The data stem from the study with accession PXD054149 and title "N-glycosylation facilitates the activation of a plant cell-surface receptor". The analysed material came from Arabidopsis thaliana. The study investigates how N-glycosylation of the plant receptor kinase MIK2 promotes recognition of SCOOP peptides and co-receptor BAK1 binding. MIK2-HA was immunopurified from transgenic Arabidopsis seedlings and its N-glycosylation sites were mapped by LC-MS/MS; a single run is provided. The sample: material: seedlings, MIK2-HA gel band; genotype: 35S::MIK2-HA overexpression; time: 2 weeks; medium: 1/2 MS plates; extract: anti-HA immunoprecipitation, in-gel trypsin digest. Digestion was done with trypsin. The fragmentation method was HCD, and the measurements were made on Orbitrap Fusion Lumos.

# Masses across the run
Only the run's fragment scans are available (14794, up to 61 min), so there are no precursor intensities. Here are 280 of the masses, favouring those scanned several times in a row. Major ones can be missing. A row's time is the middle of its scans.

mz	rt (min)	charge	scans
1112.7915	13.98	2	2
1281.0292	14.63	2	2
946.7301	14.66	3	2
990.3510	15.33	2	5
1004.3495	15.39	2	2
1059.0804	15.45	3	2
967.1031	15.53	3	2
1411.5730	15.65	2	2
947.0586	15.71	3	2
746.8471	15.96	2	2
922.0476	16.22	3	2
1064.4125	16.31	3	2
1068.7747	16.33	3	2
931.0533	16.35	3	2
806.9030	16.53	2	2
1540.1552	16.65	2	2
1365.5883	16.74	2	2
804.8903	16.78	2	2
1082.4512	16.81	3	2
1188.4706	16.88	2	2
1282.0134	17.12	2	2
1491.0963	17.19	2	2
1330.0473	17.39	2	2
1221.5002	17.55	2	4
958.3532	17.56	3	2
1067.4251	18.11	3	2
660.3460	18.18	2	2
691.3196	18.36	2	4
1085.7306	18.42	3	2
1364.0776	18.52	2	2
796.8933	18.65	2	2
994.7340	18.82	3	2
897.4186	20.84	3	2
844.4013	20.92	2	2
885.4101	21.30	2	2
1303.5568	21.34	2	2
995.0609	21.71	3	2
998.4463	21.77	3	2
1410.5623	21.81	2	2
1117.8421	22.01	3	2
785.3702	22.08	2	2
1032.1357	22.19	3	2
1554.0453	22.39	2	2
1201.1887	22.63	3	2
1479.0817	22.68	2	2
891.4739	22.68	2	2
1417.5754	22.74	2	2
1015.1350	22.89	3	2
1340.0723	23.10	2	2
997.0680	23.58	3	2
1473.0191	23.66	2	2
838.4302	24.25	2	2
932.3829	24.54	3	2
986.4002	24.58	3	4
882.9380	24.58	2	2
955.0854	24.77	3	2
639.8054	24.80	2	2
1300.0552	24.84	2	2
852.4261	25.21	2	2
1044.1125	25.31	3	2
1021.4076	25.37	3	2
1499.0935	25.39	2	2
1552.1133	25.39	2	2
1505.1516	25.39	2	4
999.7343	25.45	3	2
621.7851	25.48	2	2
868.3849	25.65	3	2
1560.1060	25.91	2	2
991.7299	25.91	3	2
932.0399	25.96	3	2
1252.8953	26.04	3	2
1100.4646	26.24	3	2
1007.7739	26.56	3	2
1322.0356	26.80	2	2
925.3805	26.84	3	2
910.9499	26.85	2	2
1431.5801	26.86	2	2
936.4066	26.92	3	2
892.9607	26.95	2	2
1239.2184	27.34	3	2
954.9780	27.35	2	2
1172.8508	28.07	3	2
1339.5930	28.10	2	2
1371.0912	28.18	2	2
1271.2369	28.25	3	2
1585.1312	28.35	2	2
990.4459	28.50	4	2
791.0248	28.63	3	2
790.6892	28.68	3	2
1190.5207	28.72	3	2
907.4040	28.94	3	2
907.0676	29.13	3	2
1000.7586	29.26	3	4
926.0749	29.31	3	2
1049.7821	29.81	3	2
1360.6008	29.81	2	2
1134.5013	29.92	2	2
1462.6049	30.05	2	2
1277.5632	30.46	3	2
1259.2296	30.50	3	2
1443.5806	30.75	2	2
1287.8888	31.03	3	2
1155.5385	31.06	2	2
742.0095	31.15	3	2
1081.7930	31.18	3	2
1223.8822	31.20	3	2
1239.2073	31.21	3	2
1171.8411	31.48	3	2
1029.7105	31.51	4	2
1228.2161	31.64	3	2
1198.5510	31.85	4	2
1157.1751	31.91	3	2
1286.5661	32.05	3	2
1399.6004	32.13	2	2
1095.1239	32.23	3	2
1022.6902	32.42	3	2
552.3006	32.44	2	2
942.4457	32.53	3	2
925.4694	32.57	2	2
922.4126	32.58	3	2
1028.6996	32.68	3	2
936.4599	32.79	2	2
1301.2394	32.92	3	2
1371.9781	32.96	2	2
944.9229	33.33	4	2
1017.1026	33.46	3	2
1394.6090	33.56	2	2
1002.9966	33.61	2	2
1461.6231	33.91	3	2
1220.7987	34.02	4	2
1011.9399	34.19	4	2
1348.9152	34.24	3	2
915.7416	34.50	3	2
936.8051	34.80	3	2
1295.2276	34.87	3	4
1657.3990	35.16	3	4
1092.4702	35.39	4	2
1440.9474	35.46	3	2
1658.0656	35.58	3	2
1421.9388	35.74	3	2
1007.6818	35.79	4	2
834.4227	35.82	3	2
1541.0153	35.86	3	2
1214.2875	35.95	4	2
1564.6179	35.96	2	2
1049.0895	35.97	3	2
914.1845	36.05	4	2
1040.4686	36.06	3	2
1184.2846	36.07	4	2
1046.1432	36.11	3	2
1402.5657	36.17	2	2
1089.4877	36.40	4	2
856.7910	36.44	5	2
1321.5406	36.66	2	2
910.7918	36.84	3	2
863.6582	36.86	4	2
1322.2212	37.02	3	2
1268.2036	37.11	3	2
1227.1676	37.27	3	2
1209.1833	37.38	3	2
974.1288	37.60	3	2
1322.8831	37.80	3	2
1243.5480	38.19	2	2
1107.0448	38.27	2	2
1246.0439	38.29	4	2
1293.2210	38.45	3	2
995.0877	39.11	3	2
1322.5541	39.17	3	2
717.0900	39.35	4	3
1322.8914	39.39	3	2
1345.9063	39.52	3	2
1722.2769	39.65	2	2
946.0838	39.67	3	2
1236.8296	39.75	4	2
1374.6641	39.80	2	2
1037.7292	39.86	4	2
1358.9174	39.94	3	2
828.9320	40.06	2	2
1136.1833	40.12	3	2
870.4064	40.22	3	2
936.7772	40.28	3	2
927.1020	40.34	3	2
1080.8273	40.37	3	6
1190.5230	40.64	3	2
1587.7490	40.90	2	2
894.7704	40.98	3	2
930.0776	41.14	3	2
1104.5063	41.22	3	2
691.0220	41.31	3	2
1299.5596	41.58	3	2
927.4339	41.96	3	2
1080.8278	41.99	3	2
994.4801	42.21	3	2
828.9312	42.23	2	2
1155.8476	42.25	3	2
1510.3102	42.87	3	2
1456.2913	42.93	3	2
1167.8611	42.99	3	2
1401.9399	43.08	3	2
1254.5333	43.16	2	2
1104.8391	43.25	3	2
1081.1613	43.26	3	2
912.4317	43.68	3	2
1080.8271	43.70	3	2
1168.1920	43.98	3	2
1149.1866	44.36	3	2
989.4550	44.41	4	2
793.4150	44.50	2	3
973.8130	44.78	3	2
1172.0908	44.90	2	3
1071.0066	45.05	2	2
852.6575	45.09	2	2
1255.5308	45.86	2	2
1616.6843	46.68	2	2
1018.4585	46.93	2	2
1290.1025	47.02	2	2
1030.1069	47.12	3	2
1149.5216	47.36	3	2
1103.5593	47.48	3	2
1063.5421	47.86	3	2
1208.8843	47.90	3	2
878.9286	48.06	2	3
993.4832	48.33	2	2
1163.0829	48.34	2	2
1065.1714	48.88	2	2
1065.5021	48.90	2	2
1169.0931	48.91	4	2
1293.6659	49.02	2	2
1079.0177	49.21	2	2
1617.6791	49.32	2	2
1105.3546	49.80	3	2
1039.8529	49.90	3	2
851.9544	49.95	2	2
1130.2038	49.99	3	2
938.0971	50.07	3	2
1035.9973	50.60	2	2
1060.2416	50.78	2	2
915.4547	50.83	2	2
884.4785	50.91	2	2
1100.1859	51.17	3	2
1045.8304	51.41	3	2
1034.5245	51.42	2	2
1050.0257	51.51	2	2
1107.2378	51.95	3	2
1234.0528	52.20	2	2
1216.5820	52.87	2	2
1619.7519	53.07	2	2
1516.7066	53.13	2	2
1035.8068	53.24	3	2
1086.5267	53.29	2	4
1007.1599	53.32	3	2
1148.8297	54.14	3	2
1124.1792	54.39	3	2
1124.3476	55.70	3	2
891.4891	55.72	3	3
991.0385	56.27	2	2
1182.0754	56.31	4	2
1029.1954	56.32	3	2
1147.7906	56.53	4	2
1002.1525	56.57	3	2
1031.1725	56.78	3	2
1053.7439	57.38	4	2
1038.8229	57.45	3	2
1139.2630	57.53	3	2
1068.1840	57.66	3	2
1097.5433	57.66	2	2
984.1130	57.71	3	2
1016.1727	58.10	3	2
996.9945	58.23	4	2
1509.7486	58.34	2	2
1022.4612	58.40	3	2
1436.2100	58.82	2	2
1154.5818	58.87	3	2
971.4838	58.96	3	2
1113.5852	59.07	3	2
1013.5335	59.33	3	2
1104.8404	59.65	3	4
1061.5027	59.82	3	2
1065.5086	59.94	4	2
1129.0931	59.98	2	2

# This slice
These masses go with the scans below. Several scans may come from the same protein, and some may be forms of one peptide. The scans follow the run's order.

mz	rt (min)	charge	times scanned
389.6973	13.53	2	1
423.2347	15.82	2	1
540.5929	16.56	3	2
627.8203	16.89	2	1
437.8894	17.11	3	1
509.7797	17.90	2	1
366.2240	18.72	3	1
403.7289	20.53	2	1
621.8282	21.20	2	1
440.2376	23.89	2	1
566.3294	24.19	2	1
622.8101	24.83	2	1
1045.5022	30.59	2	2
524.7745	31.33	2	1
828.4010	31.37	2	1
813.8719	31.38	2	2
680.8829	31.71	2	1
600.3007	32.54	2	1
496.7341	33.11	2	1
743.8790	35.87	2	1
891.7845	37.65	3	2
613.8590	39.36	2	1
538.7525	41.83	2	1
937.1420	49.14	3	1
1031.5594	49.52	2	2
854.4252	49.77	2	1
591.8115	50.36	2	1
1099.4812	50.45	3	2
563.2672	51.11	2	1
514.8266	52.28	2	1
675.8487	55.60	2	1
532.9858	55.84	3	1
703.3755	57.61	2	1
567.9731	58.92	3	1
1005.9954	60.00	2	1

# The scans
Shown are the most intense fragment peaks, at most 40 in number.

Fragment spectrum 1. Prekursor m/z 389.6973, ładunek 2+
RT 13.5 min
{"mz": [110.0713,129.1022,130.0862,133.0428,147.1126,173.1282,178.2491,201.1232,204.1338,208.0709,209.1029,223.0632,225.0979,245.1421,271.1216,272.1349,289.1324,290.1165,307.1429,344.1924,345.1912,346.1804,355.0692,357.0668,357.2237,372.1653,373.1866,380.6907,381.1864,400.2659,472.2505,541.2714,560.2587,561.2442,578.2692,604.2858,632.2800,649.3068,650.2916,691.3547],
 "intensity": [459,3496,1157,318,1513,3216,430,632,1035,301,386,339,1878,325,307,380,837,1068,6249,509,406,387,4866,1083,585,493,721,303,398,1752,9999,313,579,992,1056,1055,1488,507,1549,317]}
Suggested sequence: no confident match

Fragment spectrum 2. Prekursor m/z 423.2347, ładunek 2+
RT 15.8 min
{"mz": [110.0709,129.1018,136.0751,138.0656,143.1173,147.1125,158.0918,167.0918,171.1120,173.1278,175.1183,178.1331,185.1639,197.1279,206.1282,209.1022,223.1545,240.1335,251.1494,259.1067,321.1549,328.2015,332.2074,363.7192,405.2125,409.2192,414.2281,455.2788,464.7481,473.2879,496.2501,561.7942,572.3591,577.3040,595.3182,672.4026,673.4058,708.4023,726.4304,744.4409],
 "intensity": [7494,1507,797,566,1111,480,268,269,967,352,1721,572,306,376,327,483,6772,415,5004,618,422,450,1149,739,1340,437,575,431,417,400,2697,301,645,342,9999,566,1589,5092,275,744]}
Suggested sequence: HLVSAYR (90%)
From: ABC transporter B family member 21 (ABCB21, Q9M1Q9)
Peak identities:
  595.3182 y5
  110.0709 immonium H
  223.1545 a2
  708.4023 y6
  251.1494 b2
  496.2501 y4
  175.1183 y1
  332.2074 b3-H2O
  136.0751 immonium Y
  414.2281 precursor-H2O^2
  409.2192 y3
  321.1549 y2-NH3
  577.3040 y5-H2O
  158.0918 y1-NH3

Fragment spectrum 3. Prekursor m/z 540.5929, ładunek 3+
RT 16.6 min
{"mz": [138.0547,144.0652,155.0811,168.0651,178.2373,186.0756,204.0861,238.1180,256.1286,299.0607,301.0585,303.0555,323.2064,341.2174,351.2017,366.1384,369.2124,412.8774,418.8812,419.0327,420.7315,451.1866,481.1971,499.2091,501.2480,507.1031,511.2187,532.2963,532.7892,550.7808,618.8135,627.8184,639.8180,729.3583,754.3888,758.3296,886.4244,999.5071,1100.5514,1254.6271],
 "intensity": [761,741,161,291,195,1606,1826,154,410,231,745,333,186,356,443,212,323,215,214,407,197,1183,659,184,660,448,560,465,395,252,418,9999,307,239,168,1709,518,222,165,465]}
Suggested sequence: GPT(+365.13)IKPC(+57.02)PPC(+57.02)K (90%)
Peak identities:
  627.8184 Y0^2
  204.0861 ox HexNAc
  758.3296 y6
  186.0756 ox HexNAc-H2O
  138.0547 ox HexNAc fragment
  144.0652 ox HexNAc fragment
  501.2480 y4
  886.4244 y7
  1254.6271 Y0
  351.2017 b4-H2O
  256.1286 b3
  341.2174 a4
  369.2124 b4
  168.0651 ox HexNAc-2H2O
  550.7808 y9^2
  729.3583 Y1^2
  999.5071 y8
  418.8812 Y0^3
  366.1384 ox HexHexNAc
  754.3888 b7
  1100.5514 y9
  155.0811 b2
  238.1180 b3-H2O

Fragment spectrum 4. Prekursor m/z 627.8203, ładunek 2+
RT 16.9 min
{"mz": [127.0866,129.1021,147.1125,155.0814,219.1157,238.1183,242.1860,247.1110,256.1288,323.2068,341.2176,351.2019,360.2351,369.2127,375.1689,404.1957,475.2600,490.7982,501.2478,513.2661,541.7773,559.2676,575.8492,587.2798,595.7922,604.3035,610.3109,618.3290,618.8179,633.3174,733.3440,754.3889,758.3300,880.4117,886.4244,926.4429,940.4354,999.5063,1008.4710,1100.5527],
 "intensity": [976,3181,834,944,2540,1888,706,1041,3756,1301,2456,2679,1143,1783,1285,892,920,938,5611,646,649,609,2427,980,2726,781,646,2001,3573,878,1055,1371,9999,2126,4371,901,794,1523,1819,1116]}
Suggested sequence: GPTIKPC(+57.02)PPC(+57.02)K (99%)
Peak identities:
  758.3300 y6
  501.2478 y4
  886.4244 y7
  256.1288 b3
  618.8179 precursor-H2O^2
  129.1021 y1-H2O
  351.2019 b4-H2O
  341.2176 a4
  238.1183 b3-H2O
  369.2127 b4
  999.5063 y8
  754.3889 b7
  1100.5527 y9
  127.0866 a2
  155.0814 b2
  404.1957 y3
  147.1125 y1
  242.1860 int IK
  541.7773 y9-H2O^2

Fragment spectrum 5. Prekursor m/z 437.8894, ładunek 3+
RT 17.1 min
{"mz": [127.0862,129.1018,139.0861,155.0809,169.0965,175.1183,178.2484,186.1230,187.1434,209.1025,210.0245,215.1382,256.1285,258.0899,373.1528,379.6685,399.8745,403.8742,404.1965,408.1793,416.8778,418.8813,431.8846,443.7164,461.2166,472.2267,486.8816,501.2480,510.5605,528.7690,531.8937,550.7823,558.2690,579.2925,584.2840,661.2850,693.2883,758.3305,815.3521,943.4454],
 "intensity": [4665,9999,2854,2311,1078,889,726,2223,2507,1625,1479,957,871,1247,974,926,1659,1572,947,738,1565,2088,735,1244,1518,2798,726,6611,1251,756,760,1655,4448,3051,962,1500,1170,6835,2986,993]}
Against scan 4, this peptide measures about 57.02 Da heavier. Shared peaks include scan 4's b2, b3, y3, y4 and y6. Moved by the same mass: that scan's y7 to 943.4454.
Suggested sequence: GPTIK(+57.02)PC(+57.02)PPC(+57.02)K (75%)
Peak identities:
  129.1018 y1-H2O
  758.3305 y6
  501.2480 y4
  127.0862 a2
  579.2925 y9^2
  472.2267 y7^2
  155.0809 b2
  418.8813 y10^3
  943.4454 y7
  404.1965 y3
  379.6685 y6^2
  256.1285 b3
  528.7690 y8^2
  431.8846 precursor-H2O^3

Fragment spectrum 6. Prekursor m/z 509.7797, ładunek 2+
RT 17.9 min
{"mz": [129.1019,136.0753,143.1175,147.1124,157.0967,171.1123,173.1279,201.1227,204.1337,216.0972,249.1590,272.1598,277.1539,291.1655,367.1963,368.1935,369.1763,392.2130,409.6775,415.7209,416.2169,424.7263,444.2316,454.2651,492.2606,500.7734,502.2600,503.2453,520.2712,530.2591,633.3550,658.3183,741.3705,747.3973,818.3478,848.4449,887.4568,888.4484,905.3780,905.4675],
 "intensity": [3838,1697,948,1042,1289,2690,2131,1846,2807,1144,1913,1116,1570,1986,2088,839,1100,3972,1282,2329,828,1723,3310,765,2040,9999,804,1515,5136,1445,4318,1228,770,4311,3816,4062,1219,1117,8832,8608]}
Suggested sequence: LGTNLQTSGK (99%)
From: ABC transporter G family member 32 (ABCG32, O81016)
Peak identities:
  500.7734 precursor-H2O^2
  905.4675 y9
  520.2712 y5
  633.3550 y6
  747.3973 y7
  848.4449 y8
  392.2130 y4
  129.1019 y1-H2O
  444.2316 y9-H2O^2
  204.1337 y2
  171.1123 b2
  415.7209 y8-H2O^2
  291.1655 y3
  424.7263 y8^2
  503.2453 y5-NH3
  887.4568 y9-H2O
  216.0972 int TN
  272.1598 b3
  369.1763 b4-NH3
  147.1124 y1
  143.1175 a2
  368.1935 b4-H2O
  416.2169 y8-NH3^2
  502.2600 y5-H2O

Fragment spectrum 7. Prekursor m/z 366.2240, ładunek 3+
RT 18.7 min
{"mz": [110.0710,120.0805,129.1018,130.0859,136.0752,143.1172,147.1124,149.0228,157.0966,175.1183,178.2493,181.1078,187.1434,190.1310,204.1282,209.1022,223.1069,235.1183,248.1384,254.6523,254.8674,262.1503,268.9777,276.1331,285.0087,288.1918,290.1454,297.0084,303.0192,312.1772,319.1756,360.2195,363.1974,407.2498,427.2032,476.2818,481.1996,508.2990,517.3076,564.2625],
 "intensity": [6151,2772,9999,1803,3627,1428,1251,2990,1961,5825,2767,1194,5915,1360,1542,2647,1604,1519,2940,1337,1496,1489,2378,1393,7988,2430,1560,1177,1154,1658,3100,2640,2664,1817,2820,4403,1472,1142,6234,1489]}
Suggested sequence: RLHTILTSR (99%)
From: Callose synthase 12 (CALS12, Q9ZT82)
Peak identities:
  110.0710 immonium H
  175.1183 y1
  476.2818 y4
  363.1974 y3
  360.2195 precursor-H2O^3
  407.2498 b3
  204.1282 b3^2
  262.1503 y2
  254.6523 b4^2
  508.2990 b4

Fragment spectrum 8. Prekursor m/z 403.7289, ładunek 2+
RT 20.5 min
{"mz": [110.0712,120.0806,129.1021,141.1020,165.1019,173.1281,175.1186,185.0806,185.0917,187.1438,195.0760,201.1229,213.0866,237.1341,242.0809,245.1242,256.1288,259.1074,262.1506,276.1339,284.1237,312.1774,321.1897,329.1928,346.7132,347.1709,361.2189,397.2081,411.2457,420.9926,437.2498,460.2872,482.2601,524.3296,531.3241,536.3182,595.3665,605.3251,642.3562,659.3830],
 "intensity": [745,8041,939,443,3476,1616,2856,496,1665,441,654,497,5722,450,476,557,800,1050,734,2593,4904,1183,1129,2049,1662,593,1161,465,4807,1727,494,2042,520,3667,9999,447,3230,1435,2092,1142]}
Suggested sequence: FQAVVSR (98%)
From: ABC transporter G family member 32 (ABCG32, O81016)
Peak identities:
  531.3241 y5
  120.0806 immonium F
  175.1186 y1
  276.1339 b2
  642.3562 y6-NH3
  460.2872 y4
  361.2189 y3
  659.3830 y6
  321.1897 y6-H2O^2
  259.1074 b2-NH3
  262.1506 y2
  347.1709 b3
  245.1242 y2-NH3

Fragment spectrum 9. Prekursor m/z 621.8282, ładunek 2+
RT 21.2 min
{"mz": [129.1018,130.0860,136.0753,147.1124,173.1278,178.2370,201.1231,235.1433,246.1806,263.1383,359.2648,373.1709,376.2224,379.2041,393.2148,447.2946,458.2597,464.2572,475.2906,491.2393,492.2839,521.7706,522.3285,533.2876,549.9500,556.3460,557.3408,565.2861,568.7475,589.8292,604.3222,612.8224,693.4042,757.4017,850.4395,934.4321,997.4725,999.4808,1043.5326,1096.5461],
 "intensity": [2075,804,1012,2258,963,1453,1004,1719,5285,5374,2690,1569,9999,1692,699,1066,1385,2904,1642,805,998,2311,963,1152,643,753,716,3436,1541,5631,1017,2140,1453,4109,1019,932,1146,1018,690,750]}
Suggested sequence: LSDGIHQVM(+15.99)VK (99%)
From: ABC transporter G family member 32 (ABCG32, O81016)
Peak identities:
  589.8292 precursor-CH4SO^2
  246.1806 y2
  757.4017 y6
  565.2861 y10^2
  464.2572 y8^2
  521.7706 y9^2
  147.1124 y1
  612.8224 precursor-H2O^2
  129.1018 y1-H2O
  379.2041 y6^2
  373.1709 b4
  693.4042 y6-CH4SO
  533.2876 y10-CH4SO^2
  997.4725 b9
  850.4395 b8
  201.1231 b2
  492.2839 y4
  173.1278 a2
  130.0860 y1-NH3
  556.3460 y5-CH4SO
  1096.5461 b10
  393.2148 y3

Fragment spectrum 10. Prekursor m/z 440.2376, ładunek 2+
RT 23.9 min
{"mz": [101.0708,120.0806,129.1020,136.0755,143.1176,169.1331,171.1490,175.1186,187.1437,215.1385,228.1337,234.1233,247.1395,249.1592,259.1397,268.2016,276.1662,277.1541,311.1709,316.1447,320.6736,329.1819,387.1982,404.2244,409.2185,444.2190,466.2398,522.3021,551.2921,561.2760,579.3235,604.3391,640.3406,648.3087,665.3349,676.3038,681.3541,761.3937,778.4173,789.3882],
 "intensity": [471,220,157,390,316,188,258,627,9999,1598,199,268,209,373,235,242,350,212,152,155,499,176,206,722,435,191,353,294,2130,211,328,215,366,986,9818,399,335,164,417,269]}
Suggested sequence: TLNFQTR (99%)
From: ABC transporter G family member 36 (ABCG36, Q9XIE2)
Peak identities:
  187.1437 a2
  665.3349 y5
  551.2921 y4
  215.1385 b2
  648.3087 y5-NH3
  404.2244 y3
  175.1186 y1
  101.0708 immonium Q
  778.4173 y6
  276.1662 y2
  259.1397 y2-NH3
  120.0806 immonium F
  387.1982 y3-NH3
  228.1337 int LN
  329.1819 b3
  761.3937 y6-NH3
  311.1709 b3-H2O

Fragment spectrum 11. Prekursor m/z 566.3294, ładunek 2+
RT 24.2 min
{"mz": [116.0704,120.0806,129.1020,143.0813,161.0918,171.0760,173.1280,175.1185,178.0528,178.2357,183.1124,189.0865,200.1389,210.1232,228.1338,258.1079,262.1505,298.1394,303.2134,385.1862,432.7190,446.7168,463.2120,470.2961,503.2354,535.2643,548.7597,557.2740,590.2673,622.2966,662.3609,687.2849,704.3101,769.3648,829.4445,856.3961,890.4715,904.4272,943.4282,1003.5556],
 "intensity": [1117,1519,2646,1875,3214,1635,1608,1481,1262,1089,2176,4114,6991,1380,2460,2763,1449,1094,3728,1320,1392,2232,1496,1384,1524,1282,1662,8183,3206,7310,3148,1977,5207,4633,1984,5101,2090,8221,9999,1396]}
Suggested sequence: KLEVPFDKR (90%)
From: ABC transporter G family member 32 (ABCG32, O81016)
Peak identities:
  303.2134 y2
  662.3609 y5
  890.4715 y7
  829.4445 b7
  120.0806 immonium F
  175.1185 y1
  1003.5556 y8
  470.2961 b4

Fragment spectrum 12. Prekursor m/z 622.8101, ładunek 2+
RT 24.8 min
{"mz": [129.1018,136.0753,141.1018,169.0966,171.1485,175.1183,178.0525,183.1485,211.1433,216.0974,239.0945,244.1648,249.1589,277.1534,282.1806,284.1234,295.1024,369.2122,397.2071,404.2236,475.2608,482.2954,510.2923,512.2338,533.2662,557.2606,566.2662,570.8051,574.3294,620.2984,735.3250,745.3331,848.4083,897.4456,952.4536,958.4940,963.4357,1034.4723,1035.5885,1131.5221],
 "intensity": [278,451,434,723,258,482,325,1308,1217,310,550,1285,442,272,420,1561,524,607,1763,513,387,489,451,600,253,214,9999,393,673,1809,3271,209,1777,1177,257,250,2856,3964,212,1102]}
Suggested sequence: LPADIDSETQR (99%)
From: ABC transporter G family member 32 (ABCG32, O81016)
Peak identities:
  566.2662 y10^2
  1034.4723 y9
  735.3250 y6
  963.4357 y8
  620.2984 y5
  848.4083 y7
  397.2071 b4
  284.1234 int PAD
  183.1485 a2
  211.1433 b2
  1131.5221 y10
  169.0966 int PA
  369.2122 a4
  512.2338 int PADID
  404.2236 y3
  482.2954 a5
  175.1183 y1
  510.2923 b5
  141.1018 int PA-CO
  282.1806 b3
  533.2662 y4
  557.2606 y10-H2O^2

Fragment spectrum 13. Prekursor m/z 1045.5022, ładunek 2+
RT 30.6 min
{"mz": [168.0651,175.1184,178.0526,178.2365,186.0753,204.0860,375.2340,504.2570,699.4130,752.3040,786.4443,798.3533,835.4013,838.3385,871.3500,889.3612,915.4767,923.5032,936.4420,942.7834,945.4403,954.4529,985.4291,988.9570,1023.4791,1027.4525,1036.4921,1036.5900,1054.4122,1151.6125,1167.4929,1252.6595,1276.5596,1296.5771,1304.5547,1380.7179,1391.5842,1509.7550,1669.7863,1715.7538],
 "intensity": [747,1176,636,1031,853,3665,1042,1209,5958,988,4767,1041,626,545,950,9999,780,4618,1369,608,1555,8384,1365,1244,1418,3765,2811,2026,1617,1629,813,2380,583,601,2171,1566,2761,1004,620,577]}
Suggested sequence: ISGYC(+57.02)EQTDIHSPQVTVR (99%)
From: ABC transporter G family member 36 (ABCG36, Q9XIE2) (or a close relative)
Peak identities:
  699.4130 y6
  786.4443 y7
  923.5032 y8
  1036.4921 precursor-H2O^2
  1391.5842 b12
  1252.6595 y11
  1304.5547 b11
  1036.5900 y9
  1151.6125 y10
  1054.4122 b9
  1380.7179 y12
  945.4403 y16^2
  936.4420 y16-H2O^2
  988.9570 y17^2
  175.1184 y1
  375.2340 y3
  1509.7550 y13
  1167.4929 b10
  835.4013 y14^2
  1669.7863 y14
  1276.5596 a11
  1715.7538 b15
  838.3385 b7

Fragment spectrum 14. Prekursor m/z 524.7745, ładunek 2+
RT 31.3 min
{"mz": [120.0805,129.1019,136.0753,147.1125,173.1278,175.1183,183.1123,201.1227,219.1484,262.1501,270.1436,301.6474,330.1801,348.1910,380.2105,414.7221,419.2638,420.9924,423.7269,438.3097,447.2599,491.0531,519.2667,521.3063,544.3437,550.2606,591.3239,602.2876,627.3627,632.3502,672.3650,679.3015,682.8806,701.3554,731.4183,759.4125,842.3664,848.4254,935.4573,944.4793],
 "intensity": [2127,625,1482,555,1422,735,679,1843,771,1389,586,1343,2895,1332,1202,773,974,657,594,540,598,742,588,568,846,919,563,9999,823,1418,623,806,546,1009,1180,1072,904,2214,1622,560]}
Suggested sequence: ISFVPQDSR (99%)
From: hypothetical protein (AT9943_LOCUS14298, A0A7G2EWY5)
Peak identities:
  602.2876 y5
  330.1801 b3-H2O
  848.4254 y7
  120.0805 immonium F
  201.1227 b2
  935.4573 y8
  173.1278 a2
  262.1501 y2
  301.6474 y5^2
  348.1910 b3
  701.3554 y6
  419.2638 a4
  175.1183 y1
  183.1123 b2-H2O
  672.3650 b6
  447.2599 b4

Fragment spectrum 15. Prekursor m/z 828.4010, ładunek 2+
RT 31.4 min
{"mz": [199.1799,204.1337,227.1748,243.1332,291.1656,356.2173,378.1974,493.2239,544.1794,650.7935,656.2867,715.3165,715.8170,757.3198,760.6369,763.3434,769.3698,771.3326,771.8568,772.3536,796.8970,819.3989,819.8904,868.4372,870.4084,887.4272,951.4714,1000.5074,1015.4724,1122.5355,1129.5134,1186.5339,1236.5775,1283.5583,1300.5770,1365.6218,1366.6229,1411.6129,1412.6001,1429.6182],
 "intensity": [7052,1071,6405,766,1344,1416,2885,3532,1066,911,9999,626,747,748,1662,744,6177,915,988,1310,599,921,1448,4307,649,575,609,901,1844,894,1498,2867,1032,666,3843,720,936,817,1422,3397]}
Suggested sequence: ILENGNM(+15.99)VIYDSSGK (99%)
From: EP1-like glycoprotein 3 (At1g78850, Q9ZVA4)
Peak identities:
  656.2867 y6
  199.1799 a2
  227.1748 b2
  769.3698 y7
  868.4372 y8
  1300.5770 y12
  493.2239 y5
  1429.6182 y13
  378.1974 y4
  1186.5339 y11
  1015.4724 y9
  1129.5134 y10
  819.8904 precursor-NH3^2
  1412.6001 y13-NH3
  356.2173 b3
  291.1656 y3
  772.3536 y14^2 13C
  204.1337 y2
  1236.5775 y12-CH4SO
  771.8568 y14^2
  1366.6229 b12 13C
  819.3989 precursor-H2O^2
  771.3326 b7-NH3
  650.7935 y12^2
  1000.5074 b9
  1122.5355 y11-CH4SO
  1411.6129 y13-H2O
  243.1332 int LE
  715.8170 y13^2 13C
  763.3434 y14-NH3^2
  1365.6218 b12
  1283.5583 y12-NH3
  715.3165 y13^2
  951.4714 y9-CH4SO
  887.4272 b8

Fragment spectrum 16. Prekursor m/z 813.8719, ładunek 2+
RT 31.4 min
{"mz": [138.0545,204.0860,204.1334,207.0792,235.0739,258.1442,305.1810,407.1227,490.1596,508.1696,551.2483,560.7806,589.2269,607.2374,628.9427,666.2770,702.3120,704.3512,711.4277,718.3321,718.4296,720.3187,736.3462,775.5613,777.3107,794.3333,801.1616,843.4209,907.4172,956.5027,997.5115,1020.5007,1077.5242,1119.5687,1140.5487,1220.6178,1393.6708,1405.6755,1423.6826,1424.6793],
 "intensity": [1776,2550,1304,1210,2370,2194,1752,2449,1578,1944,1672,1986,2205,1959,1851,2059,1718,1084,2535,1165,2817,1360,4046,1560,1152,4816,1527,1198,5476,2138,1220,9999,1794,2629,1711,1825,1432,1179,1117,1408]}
Suggested sequence: M(+15.99)SGDTVLIQDAM(+15.99)GEK (99%)
From: ABC transporter B family member 21 (ABCB21, Q9M1Q9) (or a close relative)
Peak identities:
  1020.5007 y9
  907.4172 y8
  794.3333 y7
  1119.5687 y10
  407.1227 b4
  235.0739 b2
  589.2269 b6-H2O
  258.1442 y2-H2O
  956.5027 y9-CH4SO
  666.2770 y6
  607.2374 b6
  508.1696 b5
  1220.6178 y11
  702.3120 b7-H2O
  551.2483 y5
  490.1596 b5-H2O
  720.3187 b7
  207.0792 a2
  843.4209 y8-CH4SO
  777.3107 y7-NH3

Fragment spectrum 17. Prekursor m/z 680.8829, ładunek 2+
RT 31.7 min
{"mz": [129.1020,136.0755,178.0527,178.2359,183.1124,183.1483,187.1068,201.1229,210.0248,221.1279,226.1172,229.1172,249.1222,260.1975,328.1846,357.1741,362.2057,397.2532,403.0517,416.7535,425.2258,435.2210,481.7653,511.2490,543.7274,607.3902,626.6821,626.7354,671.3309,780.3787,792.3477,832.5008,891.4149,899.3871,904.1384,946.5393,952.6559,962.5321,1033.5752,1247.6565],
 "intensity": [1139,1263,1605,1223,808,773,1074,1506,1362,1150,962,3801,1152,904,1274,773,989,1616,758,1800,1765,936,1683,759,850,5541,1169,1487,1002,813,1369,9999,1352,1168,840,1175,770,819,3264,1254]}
Suggested sequence: IDVSNPQPIHLK (99%)
From: hypothetical protein (AT9943_LOCUS14298, A0A7G2EWY5)
Peak identities:
  832.5008 y7
  607.3902 y5
  229.1172 b2
  1033.5752 y9
  416.7535 y7^2
  397.2532 y3
  201.1229 a2
  328.1846 b3
  1247.6565 y11
  946.5393 y8
  129.1020 y1-H2O
  187.1068 int VS
  226.1172 int PQ
  260.1975 y2
  511.2490 b5-H2O

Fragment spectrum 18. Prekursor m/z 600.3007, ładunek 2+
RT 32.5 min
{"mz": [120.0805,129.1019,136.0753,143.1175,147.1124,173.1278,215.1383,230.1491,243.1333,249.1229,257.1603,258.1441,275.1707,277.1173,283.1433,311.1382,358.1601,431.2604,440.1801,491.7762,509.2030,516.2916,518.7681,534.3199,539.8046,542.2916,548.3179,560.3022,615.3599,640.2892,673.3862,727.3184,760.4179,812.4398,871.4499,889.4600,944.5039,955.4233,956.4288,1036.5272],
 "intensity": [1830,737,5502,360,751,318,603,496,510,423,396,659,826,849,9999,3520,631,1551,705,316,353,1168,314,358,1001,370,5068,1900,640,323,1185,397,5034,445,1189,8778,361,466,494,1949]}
Suggested sequence: YFESIEGVQK (99%)
From: ABC transporter G family member 32 (ABCG32, O81016)
Peak identities:
  283.1433 a2
  889.4600 y8
  136.0753 immonium Y
  760.4179 y7
  311.1382 b2
  1036.5272 y9
  560.3022 y5
  120.0805 immonium F
  431.2604 y4
  871.4499 y8-H2O
  673.3862 y6
  277.1173 int FE
  275.1707 y2
  147.1124 y1
  129.1019 y1-H2O
  440.1801 b3
  258.1441 y2-NH3
  215.1383 int IE-CO
  243.1333 int IE
  249.1229 int FE-CO
  257.1603 y2-H2O
  542.2916 y5-H2O
  509.2030 b4-H2O
  518.7681 y9^2

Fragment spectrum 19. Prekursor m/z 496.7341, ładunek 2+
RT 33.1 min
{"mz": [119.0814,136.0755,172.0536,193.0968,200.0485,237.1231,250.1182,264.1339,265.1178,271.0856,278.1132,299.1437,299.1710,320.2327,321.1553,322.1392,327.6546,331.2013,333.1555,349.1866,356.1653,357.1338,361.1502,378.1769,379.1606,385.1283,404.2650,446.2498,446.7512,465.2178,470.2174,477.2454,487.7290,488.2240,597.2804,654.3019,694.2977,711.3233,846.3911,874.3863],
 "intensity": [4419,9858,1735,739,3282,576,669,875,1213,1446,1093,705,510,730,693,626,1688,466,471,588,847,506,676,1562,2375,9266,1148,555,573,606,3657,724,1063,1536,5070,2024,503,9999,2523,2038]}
Suggested sequence: no peptide assigned

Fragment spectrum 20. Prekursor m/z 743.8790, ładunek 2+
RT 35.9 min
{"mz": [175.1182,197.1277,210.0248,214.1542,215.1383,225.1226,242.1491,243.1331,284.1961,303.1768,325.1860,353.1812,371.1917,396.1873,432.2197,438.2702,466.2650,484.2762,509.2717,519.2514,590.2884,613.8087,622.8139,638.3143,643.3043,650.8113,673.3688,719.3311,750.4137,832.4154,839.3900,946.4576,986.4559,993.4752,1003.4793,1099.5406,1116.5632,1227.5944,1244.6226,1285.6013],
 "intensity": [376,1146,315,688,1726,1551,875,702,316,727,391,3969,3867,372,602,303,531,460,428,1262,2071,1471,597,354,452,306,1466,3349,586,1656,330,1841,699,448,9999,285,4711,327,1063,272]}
Suggested sequence: EIQIGNLEASEQR (99%)
From: ABC transporter G family member 32 (ABCG32, O81016)
Peak identities:
  1003.4793 y9
  1116.5632 y10
  353.1812 b3-H2O
  371.1917 b3
  719.3311 y6
  590.2884 y5
  946.4576 y8
  215.1383 a2
  832.4154 y7
  225.1226 b2-H2O
  613.8087 y11-H2O^2
  519.2514 y4
  1244.6226 y11
  242.1491 int IQ
  303.1768 y2
  243.1331 b2
  986.4559 y9-NH3
  214.1542 int IQ-CO
  432.2197 y3
  622.8139 y11^2
  750.4137 b7-H2O
  466.2650 b4-H2O
  484.2762 b4
  175.1182 y1
  638.3143 b6-NH3
  1227.5944 y11-NH3
  1099.5406 y10-NH3

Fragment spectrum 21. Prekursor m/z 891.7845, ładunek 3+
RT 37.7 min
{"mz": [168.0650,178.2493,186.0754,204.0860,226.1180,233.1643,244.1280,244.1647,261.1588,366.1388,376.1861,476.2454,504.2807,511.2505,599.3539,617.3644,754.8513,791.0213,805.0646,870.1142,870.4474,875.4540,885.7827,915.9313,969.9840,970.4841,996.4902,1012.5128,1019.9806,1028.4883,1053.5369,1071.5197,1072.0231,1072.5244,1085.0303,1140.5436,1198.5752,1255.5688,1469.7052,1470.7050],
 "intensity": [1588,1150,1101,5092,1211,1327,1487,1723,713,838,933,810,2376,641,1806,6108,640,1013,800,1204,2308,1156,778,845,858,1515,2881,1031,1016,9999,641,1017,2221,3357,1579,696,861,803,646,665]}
Suggested sequence: FIDKLPQGLDTM(+15.99)VGEHGTQLSGGQK via the M+1 peak (90%)
From: ABC transporter B family member 21 (ABCB21, Q9M1Q9) (or a close relative)
Peak identities:
  1028.4883 y20^2
  617.3644 b5
  996.4902 y20-CH4SO^2
  504.2807 b4
  870.4474 precursor-CH4SO^3 13C
  599.3539 b5-H2O
  1085.0303 y21^2
  244.1280 b4-NH3^2
  233.1643 a2
  226.1180 int PQ
  870.1142 precursor-CH4SO^3
  875.4540 y9
  1012.5128 y10
  1019.9806 y20-NH3^2
  376.1861 b3
  1198.5752 y12
  915.9313 y18^2
  476.2454 y5
  261.1588 b2
  511.2505 int PQGLD

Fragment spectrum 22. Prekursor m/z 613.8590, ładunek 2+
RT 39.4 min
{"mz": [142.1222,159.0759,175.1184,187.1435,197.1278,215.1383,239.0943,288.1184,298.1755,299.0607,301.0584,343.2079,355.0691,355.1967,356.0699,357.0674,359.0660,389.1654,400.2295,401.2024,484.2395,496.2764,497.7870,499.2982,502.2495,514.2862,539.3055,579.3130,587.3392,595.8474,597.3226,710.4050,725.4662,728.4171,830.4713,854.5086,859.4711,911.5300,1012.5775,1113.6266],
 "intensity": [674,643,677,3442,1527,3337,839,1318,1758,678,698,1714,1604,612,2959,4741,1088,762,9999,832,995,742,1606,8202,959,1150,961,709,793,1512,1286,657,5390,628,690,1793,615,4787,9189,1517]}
Suggested sequence: LTTGELLVGPAR (99%)
From: ABC transporter G family member 32 (ABCG32, O81016)
Peak identities:
  400.2295 y4
  1012.5775 y10
  499.2982 y5
  725.4662 y7
  911.5300 y9
  187.1435 a2
  215.1383 b2
  854.5086 y8
  298.1755 b3-H2O
  343.2079 y3
  497.7870 y10-H2O^2
  197.1278 b2-H2O
  1113.6266 y11
  288.1184 int TGE
  597.3226 b6-H2O
  484.2395 b5-H2O
  502.2495 b5
  401.2024 int TGEL
  389.1654 int TTGE
  175.1184 y1
  710.4050 b7-H2O
  159.0759 int TG
  728.4171 b7
  355.1967 b4-H2O

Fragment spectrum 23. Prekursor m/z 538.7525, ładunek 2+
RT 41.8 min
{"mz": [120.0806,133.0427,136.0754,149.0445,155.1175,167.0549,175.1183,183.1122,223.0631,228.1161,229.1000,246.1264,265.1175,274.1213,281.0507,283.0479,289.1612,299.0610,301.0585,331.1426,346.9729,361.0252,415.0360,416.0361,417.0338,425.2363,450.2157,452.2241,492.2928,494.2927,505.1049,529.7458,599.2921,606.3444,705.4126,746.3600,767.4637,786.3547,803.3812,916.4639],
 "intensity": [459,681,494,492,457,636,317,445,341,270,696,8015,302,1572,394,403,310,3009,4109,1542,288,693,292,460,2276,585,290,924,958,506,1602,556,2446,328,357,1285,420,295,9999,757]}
Suggested sequence: C(+57.02)LGFFYNR (99%)
From: EP1-like glycoprotein 3 (At1g78850, Q9ZVA4) (or a close relative)
Peak identities:
  803.3812 y6
  246.1264 a2
  599.2921 y4
  274.1213 b2
  331.1426 b3
  746.3600 y5
  452.2241 y3
  916.4639 y7
  133.0427 a1
  529.7458 precursor-H2O^2
  136.0754 immonium Y
  120.0806 immonium F
  175.1183 y1
  289.1612 y2
  786.3547 y6-NH3

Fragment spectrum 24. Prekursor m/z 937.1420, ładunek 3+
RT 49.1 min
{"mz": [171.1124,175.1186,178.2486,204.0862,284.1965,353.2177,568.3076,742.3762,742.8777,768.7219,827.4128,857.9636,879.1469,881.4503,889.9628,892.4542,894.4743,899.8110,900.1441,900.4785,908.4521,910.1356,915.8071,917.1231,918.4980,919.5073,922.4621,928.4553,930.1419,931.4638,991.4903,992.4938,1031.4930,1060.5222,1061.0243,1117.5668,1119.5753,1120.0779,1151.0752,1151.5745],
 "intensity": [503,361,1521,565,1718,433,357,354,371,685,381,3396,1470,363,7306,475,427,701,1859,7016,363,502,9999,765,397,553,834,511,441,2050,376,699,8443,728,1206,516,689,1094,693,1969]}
Suggested sequence: not identified

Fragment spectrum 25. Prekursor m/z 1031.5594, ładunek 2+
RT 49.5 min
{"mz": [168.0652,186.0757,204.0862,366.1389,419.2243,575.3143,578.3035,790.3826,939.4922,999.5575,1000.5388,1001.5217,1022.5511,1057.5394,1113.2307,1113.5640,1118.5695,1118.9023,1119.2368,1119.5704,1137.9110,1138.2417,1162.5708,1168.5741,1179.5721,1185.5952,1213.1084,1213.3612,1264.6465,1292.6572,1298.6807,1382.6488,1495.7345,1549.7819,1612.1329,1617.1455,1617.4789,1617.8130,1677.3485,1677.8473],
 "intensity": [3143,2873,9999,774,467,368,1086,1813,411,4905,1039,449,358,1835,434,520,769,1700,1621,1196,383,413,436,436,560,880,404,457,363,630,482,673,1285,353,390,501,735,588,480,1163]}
Suggested sequence: GVTGAFRPGVLTALM(+15.99)GVSGAGK (60%)
From: ABC transporter G family member 36 (ABCG36, Q9XIE2), if the peptide is right
Peak identities:
  999.5575 precursor-CH4SO^2
  419.2243 y5
  575.3143 y7
  1022.5511 precursor-H2O^2

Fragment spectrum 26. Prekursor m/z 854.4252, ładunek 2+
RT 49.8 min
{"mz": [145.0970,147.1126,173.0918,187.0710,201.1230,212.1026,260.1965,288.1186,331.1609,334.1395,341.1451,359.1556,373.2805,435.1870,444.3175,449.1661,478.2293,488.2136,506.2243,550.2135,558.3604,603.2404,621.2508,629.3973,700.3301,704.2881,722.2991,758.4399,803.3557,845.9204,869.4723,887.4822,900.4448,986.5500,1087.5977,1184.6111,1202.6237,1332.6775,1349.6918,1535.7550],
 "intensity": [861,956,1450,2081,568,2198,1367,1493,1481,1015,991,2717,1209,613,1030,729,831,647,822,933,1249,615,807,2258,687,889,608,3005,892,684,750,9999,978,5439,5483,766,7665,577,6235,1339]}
Suggested sequence: not identified

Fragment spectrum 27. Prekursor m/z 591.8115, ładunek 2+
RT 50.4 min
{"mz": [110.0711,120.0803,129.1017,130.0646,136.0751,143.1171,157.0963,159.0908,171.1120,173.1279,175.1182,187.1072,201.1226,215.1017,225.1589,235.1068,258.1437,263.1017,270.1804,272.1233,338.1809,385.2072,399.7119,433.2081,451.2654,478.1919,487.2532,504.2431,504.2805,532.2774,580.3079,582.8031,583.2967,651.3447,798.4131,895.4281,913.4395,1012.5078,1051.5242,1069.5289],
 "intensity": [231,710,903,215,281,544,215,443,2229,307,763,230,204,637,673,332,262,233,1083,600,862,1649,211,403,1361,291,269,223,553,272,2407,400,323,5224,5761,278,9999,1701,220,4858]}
Suggested sequence: LGVDFAEIYR (99%)
From: ABC transporter G family member 32 (ABCG32, O81016)
Peak identities:
  913.4395 y7
  798.4131 y6
  651.3447 y5
  1069.5289 y9
  580.3079 y4
  171.1120 b2
  1012.5078 y8
  385.2072 b4
  451.2654 y3
  270.1804 b3
  129.1017 int GV-CO
  338.1809 y2
  175.1182 y1
  120.0803 immonium F
  215.1017 int VD
  272.1233 int GVD
  504.2805 a5
  143.1171 a2
  433.2081 int VDFA
  582.8031 precursor-H2O^2
  235.1068 int DF-CO
  583.2967 precursor-NH3^2
  136.0751 immonium Y
  895.4281 y7-H2O
  532.2774 b5
  263.1017 int DF
  187.1072 int VD-CO
  1051.5242 y9-H2O
  157.0963 int GV
  399.7119 y6^2

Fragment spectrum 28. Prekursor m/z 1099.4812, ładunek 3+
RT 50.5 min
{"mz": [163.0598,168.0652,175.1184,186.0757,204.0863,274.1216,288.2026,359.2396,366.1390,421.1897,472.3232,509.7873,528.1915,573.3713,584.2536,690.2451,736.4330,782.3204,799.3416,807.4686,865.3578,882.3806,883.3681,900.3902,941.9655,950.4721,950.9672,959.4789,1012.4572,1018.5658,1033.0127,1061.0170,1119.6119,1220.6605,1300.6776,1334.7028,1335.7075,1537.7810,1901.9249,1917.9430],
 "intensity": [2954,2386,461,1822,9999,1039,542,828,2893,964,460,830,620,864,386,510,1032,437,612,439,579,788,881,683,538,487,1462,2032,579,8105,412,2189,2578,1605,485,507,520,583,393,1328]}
Suggested sequence: LC(+57.02)FYN(+1378.48)TTPNAYTLALR (90%)
From: EP1-like glycoprotein 3 (At1g78850, Q9ZVA4)
Peak identities:
  204.0863 ox HexNAc
  1018.5658 y9
  366.1390 ox HexHexNAc
  1119.6119 y10
  168.0652 ox HexNAc-2H2O
  1061.0170 Y1^2
  959.4789 Y0^2
  186.0757 ox HexNAc-H2O
  1220.6605 y11
  1917.9430 Y0
  274.1216 b2
  736.4330 y6
  421.1897 b3
  883.3681 b7-NH3
  573.3713 y5
  509.7873 y9^2
  359.2396 y3
  882.3806 b7-H2O
  900.3902 b7
  528.1915 ox Hex2HexNAc
  799.3416 b6
  288.2026 y2
  1335.7075 y12 13C
  1334.7028 y12
  175.1184 y1
  472.3232 y4
  807.4686 y7
  782.3204 b6-NH3
  584.2536 b4

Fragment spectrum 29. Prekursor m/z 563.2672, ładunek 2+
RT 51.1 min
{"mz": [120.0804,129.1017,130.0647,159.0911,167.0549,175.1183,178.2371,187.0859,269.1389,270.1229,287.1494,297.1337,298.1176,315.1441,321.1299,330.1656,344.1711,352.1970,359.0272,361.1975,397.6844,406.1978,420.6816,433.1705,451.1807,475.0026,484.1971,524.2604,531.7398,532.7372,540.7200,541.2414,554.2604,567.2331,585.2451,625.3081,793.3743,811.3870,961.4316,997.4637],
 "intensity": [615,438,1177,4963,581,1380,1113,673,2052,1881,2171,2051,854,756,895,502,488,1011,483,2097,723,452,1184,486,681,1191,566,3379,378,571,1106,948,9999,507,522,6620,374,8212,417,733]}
Suggested sequence: QWWTYWR (99%)
From: ABC transporter G family member 36 (ABCG36, Q9XIE2) (or a close relative)
Peak identities:
  554.2604 precursor-H2O^2
  811.3870 y5
  625.3081 y4
  159.0911 immonium W
  524.2604 y3
  287.1494 a2
  361.1975 y2
  297.1337 b2-H2O
  175.1183 y1
  298.1176 b2-NH3
  315.1441 b2
  997.4637 y6
  397.6844 y5-NH3^2
  484.1971 b3-NH3
  585.2451 b4-NH3
  344.1711 y2-NH3
  406.1978 y5^2
  793.3743 y5-H2O

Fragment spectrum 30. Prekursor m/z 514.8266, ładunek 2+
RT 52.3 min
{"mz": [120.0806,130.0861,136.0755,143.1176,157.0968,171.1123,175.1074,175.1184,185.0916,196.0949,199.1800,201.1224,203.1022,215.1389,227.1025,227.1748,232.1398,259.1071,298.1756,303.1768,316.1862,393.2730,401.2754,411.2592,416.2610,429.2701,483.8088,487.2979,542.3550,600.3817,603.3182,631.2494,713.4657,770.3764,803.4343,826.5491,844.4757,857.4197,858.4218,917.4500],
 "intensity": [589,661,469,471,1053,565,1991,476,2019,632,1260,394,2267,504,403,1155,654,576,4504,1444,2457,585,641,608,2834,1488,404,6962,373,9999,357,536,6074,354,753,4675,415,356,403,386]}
Suggested sequence: TTLLLALAGR (99%)
From: ABC transporter G family member 32 (ABCG32, O81016)
Peak identities:
  600.3817 y6
  487.2979 y5
  713.4657 y7
  826.5491 y8
  298.1756 b3-H2O
  416.2610 y4
  316.1862 b3
  203.1022 b2
  185.0916 b2-H2O
  175.1074 a2
  429.2701 b4
  303.1768 y3
  199.1800 int LL-CO
  227.1748 int LL
  232.1398 y2
  401.2754 a4
  411.2592 b4-H2O
  215.1389 int TL
  175.1184 y1
  542.3550 b5

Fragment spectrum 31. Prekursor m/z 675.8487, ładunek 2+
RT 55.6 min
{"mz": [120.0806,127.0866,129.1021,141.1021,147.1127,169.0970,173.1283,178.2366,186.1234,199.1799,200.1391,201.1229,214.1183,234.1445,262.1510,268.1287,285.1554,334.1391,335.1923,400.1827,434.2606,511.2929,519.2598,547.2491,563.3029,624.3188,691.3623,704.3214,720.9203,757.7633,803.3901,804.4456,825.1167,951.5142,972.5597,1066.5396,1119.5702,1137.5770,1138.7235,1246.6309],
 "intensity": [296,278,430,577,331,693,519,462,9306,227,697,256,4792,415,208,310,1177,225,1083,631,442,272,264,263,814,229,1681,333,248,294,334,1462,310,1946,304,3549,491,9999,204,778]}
Suggested sequence: NVADFLQEVTSK (99%)
From: ABC transporter G family member 32 (ABCG32, O81016)
Peak identities:
  1137.5770 y10
  186.1234 a2
  214.1183 b2
  1066.5396 y9
  951.5142 y8
  691.3623 y6
  804.4456 y7
  285.1554 b3
  335.1923 y3
  563.3029 y5
  400.1827 b4
  173.1283 int VT-CO
  1119.5702 y10-H2O
  434.2606 y4
  129.1021 y1-H2O
  234.1445 y2
  147.1127 y1
  268.1287 b3-NH3
  120.0806 immonium F
  519.2598 a5
  547.2491 b5
  201.1229 int VT
  334.1391 int ADF

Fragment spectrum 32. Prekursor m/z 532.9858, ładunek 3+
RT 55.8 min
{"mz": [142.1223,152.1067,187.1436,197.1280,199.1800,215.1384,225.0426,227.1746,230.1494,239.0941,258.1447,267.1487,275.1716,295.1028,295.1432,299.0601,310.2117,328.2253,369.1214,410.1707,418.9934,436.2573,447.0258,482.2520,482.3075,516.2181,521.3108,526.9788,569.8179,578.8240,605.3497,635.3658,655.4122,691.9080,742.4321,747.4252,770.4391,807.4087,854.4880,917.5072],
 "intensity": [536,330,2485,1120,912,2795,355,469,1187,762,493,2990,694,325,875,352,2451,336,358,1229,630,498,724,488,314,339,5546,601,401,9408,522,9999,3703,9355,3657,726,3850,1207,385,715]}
Suggested sequence: LTILDGISGVIRPSR (90%)
From: ABC transporter G family member 32 (ABCG32, O81016)
Peak identities:
  635.3658 y12^2
  578.8240 y11^2
  691.9080 y13^2
  521.3108 y10^2
  742.4321 y14^2
  215.1384 b2
  187.1436 a2
  310.2117 b3-H2O
  197.1280 b2-H2O
  199.1800 int IL-CO
  526.9788 precursor-H2O^3
  436.2573 y8^2
  258.1447 int GIS
  227.1746 int IL
  569.8179 y11-H2O^2
  854.4880 y8-NH3
  328.2253 b3
Probably co-isolated: FFDPLGLAGK/2 at m/z 532.79, with y3 275.1716, b2 295.1432, b3 410.1707, y7 655.4122, y8 770.4391, y9 917.5072

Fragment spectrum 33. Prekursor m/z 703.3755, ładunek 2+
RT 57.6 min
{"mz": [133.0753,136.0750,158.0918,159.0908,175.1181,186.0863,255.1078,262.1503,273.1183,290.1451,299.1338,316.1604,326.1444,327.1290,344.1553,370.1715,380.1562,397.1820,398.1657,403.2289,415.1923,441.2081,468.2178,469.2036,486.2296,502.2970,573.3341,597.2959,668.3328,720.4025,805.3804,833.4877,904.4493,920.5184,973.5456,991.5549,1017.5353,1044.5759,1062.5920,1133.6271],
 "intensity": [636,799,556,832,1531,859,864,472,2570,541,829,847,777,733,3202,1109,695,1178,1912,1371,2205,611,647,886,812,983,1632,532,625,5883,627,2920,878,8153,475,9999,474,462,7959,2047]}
Suggested sequence: ASNAAASIFAVIDR (99%)
From: ABC transporter B family member 21 (ABCB21, Q9M1Q9)
Peak identities:
  991.5549 y9
  920.5184 y8
  1062.5920 y10
  720.4025 y6
  344.1553 b4
  833.4877 y7
  273.1183 b3
  415.1923 b5
  1133.6271 y11
  398.1657 b5-NH3
  573.3341 y5
  175.1181 y1
  403.2289 y3
  397.1820 b5-H2O
  502.2970 y4
  469.2036 b6-NH3
  904.4493 b10
  255.1078 b3-H2O
  186.0863 int NA
  316.1604 a4
  486.2296 b6
  326.1444 b4-H2O
  327.1290 b4-NH3
  468.2178 b6-H2O
  668.3328 b8-H2O
  158.0918 y1-NH3
  290.1451 y2
  973.5456 y9-H2O
  1044.5759 y10-H2O

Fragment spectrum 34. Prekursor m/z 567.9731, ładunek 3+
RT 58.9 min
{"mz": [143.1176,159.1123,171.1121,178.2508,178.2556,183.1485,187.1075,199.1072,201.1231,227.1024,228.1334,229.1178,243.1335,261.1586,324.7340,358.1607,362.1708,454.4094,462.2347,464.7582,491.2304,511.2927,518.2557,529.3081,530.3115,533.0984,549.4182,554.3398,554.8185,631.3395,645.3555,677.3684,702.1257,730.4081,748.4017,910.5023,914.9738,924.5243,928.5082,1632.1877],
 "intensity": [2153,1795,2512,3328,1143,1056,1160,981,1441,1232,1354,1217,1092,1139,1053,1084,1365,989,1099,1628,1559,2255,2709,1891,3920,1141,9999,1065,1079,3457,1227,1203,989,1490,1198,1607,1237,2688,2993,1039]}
Suggested sequence: AVFVDLEPTVIDEVR (90%)
Peak identities:
  631.3395 y5
  928.5082 y8
  518.2557 y4
  171.1121 b2
  143.1176 a2
  464.7582 y8^2
  910.5023 y8-H2O
  730.4081 y6
  362.1708 int FVD
  645.3555 b6
  358.1607 int DLE

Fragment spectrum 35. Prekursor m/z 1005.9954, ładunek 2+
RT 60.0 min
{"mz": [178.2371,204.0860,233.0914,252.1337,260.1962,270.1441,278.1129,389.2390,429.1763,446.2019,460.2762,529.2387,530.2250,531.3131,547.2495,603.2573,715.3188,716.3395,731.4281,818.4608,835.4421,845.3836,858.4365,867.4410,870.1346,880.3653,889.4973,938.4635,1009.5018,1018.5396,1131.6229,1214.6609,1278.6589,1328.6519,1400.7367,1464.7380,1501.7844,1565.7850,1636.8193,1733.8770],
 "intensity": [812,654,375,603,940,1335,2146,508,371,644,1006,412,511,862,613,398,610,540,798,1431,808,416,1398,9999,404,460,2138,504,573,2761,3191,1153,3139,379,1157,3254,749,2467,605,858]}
Suggested sequence: YNPATWM(+15.99)LEASSLAAELK (99%)
From: ABC transporter G family member 36 (ABCG36, Q9XIE2) (or a close relative)
Peak identities:
  867.4410 y16^2
  1464.7380 y13
  1131.6229 y11
  1278.6589 y12
  1018.5396 y10
  1565.7850 y14
  278.1129 b2
  889.4973 y9
  818.4608 y8
  858.4365 y16-H2O^2
  270.1441 int PAT
  1400.7367 y13-CH4SO
  1214.6609 y12-CH4SO
  460.2762 y4
  260.1962 y2
  531.3131 y5
  1733.8770 y16
  835.4421 y16-CH4SO^2
  731.4281 y7
  1501.7844 y14-CH4SO
  446.2019 b4
  547.2495 b5
  715.3188 b6-H2O
  1636.8193 y15
  252.1337 int PAT-H2O
  716.3395 int PATWM(+15.99)L
  530.2250 b5-NH3
  389.2390 y3
  880.3653 b7
  529.2387 b5-H2O
  603.2573 int PATWM(+15.99)
  429.1763 b4-NH3

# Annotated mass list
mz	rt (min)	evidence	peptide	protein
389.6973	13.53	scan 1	unassigned	-
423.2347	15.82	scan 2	HLVSAYR	ABCB21
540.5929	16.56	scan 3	GPT(+365.13)IKPC(+57.02)PPC(+57.02)K	-
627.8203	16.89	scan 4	GPTIKPC(+57.02)PPC(+57.02)K	-
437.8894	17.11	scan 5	GPTIK(+57.02)PC(+57.02)PPC(+57.02)K (uncertain)	-
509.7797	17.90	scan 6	LGTNLQTSGK	ABCG32
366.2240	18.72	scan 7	RLHTILTSR	CALS12
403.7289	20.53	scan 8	FQAVVSR	ABCG32
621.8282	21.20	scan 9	LSDGIHQVM(+15.99)VK	ABCG32
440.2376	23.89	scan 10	TLNFQTR	ABCG36
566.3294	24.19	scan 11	KLEVPFDKR	ABCG32
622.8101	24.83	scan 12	LPADIDSETQR	ABCG32
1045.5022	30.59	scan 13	ISGYC(+57.02)EQTDIHSPQVTVR	ABCG36 (or a close relative)
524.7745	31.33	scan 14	ISFVPQDSR	hypothetical protein (A0A7G2EWY5)
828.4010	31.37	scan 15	ILENGNM(+15.99)VIYDSSGK	At1g78850
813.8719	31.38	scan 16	M(+15.99)SGDTVLIQDAM(+15.99)GEK	ABCB21 (or a close relative)
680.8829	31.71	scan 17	IDVSNPQPIHLK	hypothetical protein (A0A7G2EWY5)
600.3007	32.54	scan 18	YFESIEGVQK	ABCG32
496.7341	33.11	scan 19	unassigned	-
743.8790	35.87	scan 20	EIQIGNLEASEQR	ABCG32
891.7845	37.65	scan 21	FIDKLPQGLDTM(+15.99)VGEHGTQLSGGQK via the M+1 peak	ABCB21 (or a close relative)
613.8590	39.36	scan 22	LTTGELLVGPAR	ABCG32
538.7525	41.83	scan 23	C(+57.02)LGFFYNR	At1g78850 (or a close relative)
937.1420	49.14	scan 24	unassigned	-
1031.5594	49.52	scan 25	GVTGAFRPGVLTALM(+15.99)GVSGAGK (uncertain)	ABCG36, if the peptide is right
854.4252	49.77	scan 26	unassigned	-
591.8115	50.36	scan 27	LGVDFAEIYR	ABCG32
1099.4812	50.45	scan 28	LC(+57.02)FYN(+1378.48)TTPNAYTLALR	At1g78850
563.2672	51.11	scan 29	QWWTYWR	ABCG36 (or a close relative)
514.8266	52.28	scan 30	TTLLLALAGR	ABCG32
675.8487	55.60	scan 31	NVADFLQEVTSK	ABCG32
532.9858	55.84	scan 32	LTILDGISGVIRPSR	ABCG32
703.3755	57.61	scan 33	ASNAAASIFAVIDR	ABCB21
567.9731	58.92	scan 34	AVFVDLEPTVIDEVR	-
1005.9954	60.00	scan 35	YNPATWM(+15.99)LEASSLAAELK	ABCG36 (or a close relative)

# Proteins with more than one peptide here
- Scans 2, 16, 21 and 33: 4 peptides of ABC transporter B family member 21 (ABCB21, Q9M1Q9). These scans cover residues 186-200, 291-297, 523-547 and 1018-1031 of its 1296 residues. 2 of the peptides could also come from a close relative.
- Scans 6, 8, 9, 11, 12, 18, 20, 22, 27, 30, 31 and 32: 12 peptides of ABC transporter G family member 32 (ABCG32, O81016). These scans cover residues 53-65, 148-162, 175-194, 315-326, 411-422, 460-468, 764-770, 932-942, 1065-1074, 1097-1106 and 1366-1376 of its 1420 residues.
- Scans 10, 13, 29 and 35: 4 peptides of ABC transporter G family member 36 (ABCG36, Q9XIE2). These scans cover residues 953-970, 1128-1145, 1201-1207 and 1463-1469 of its 1469 residues. 3 of the peptides could also come from a close relative. Scan 25 may belong here too.
- Scans 14 and 17: 2 peptides of hypothetical protein (AT9943_LOCUS14298, A0A7G2EWY5). These scans cover residues 686-697 and 762-770 of its 1230 residues.
- Scans 15, 23 and 28: 3 peptides of EP1-like glycoprotein 3 (At1g78850, Q9ZVA4). These scans cover residues 62-77, 138-152 and 397-404 of its 441 residues. 1 of the peptides could also come from a close relative.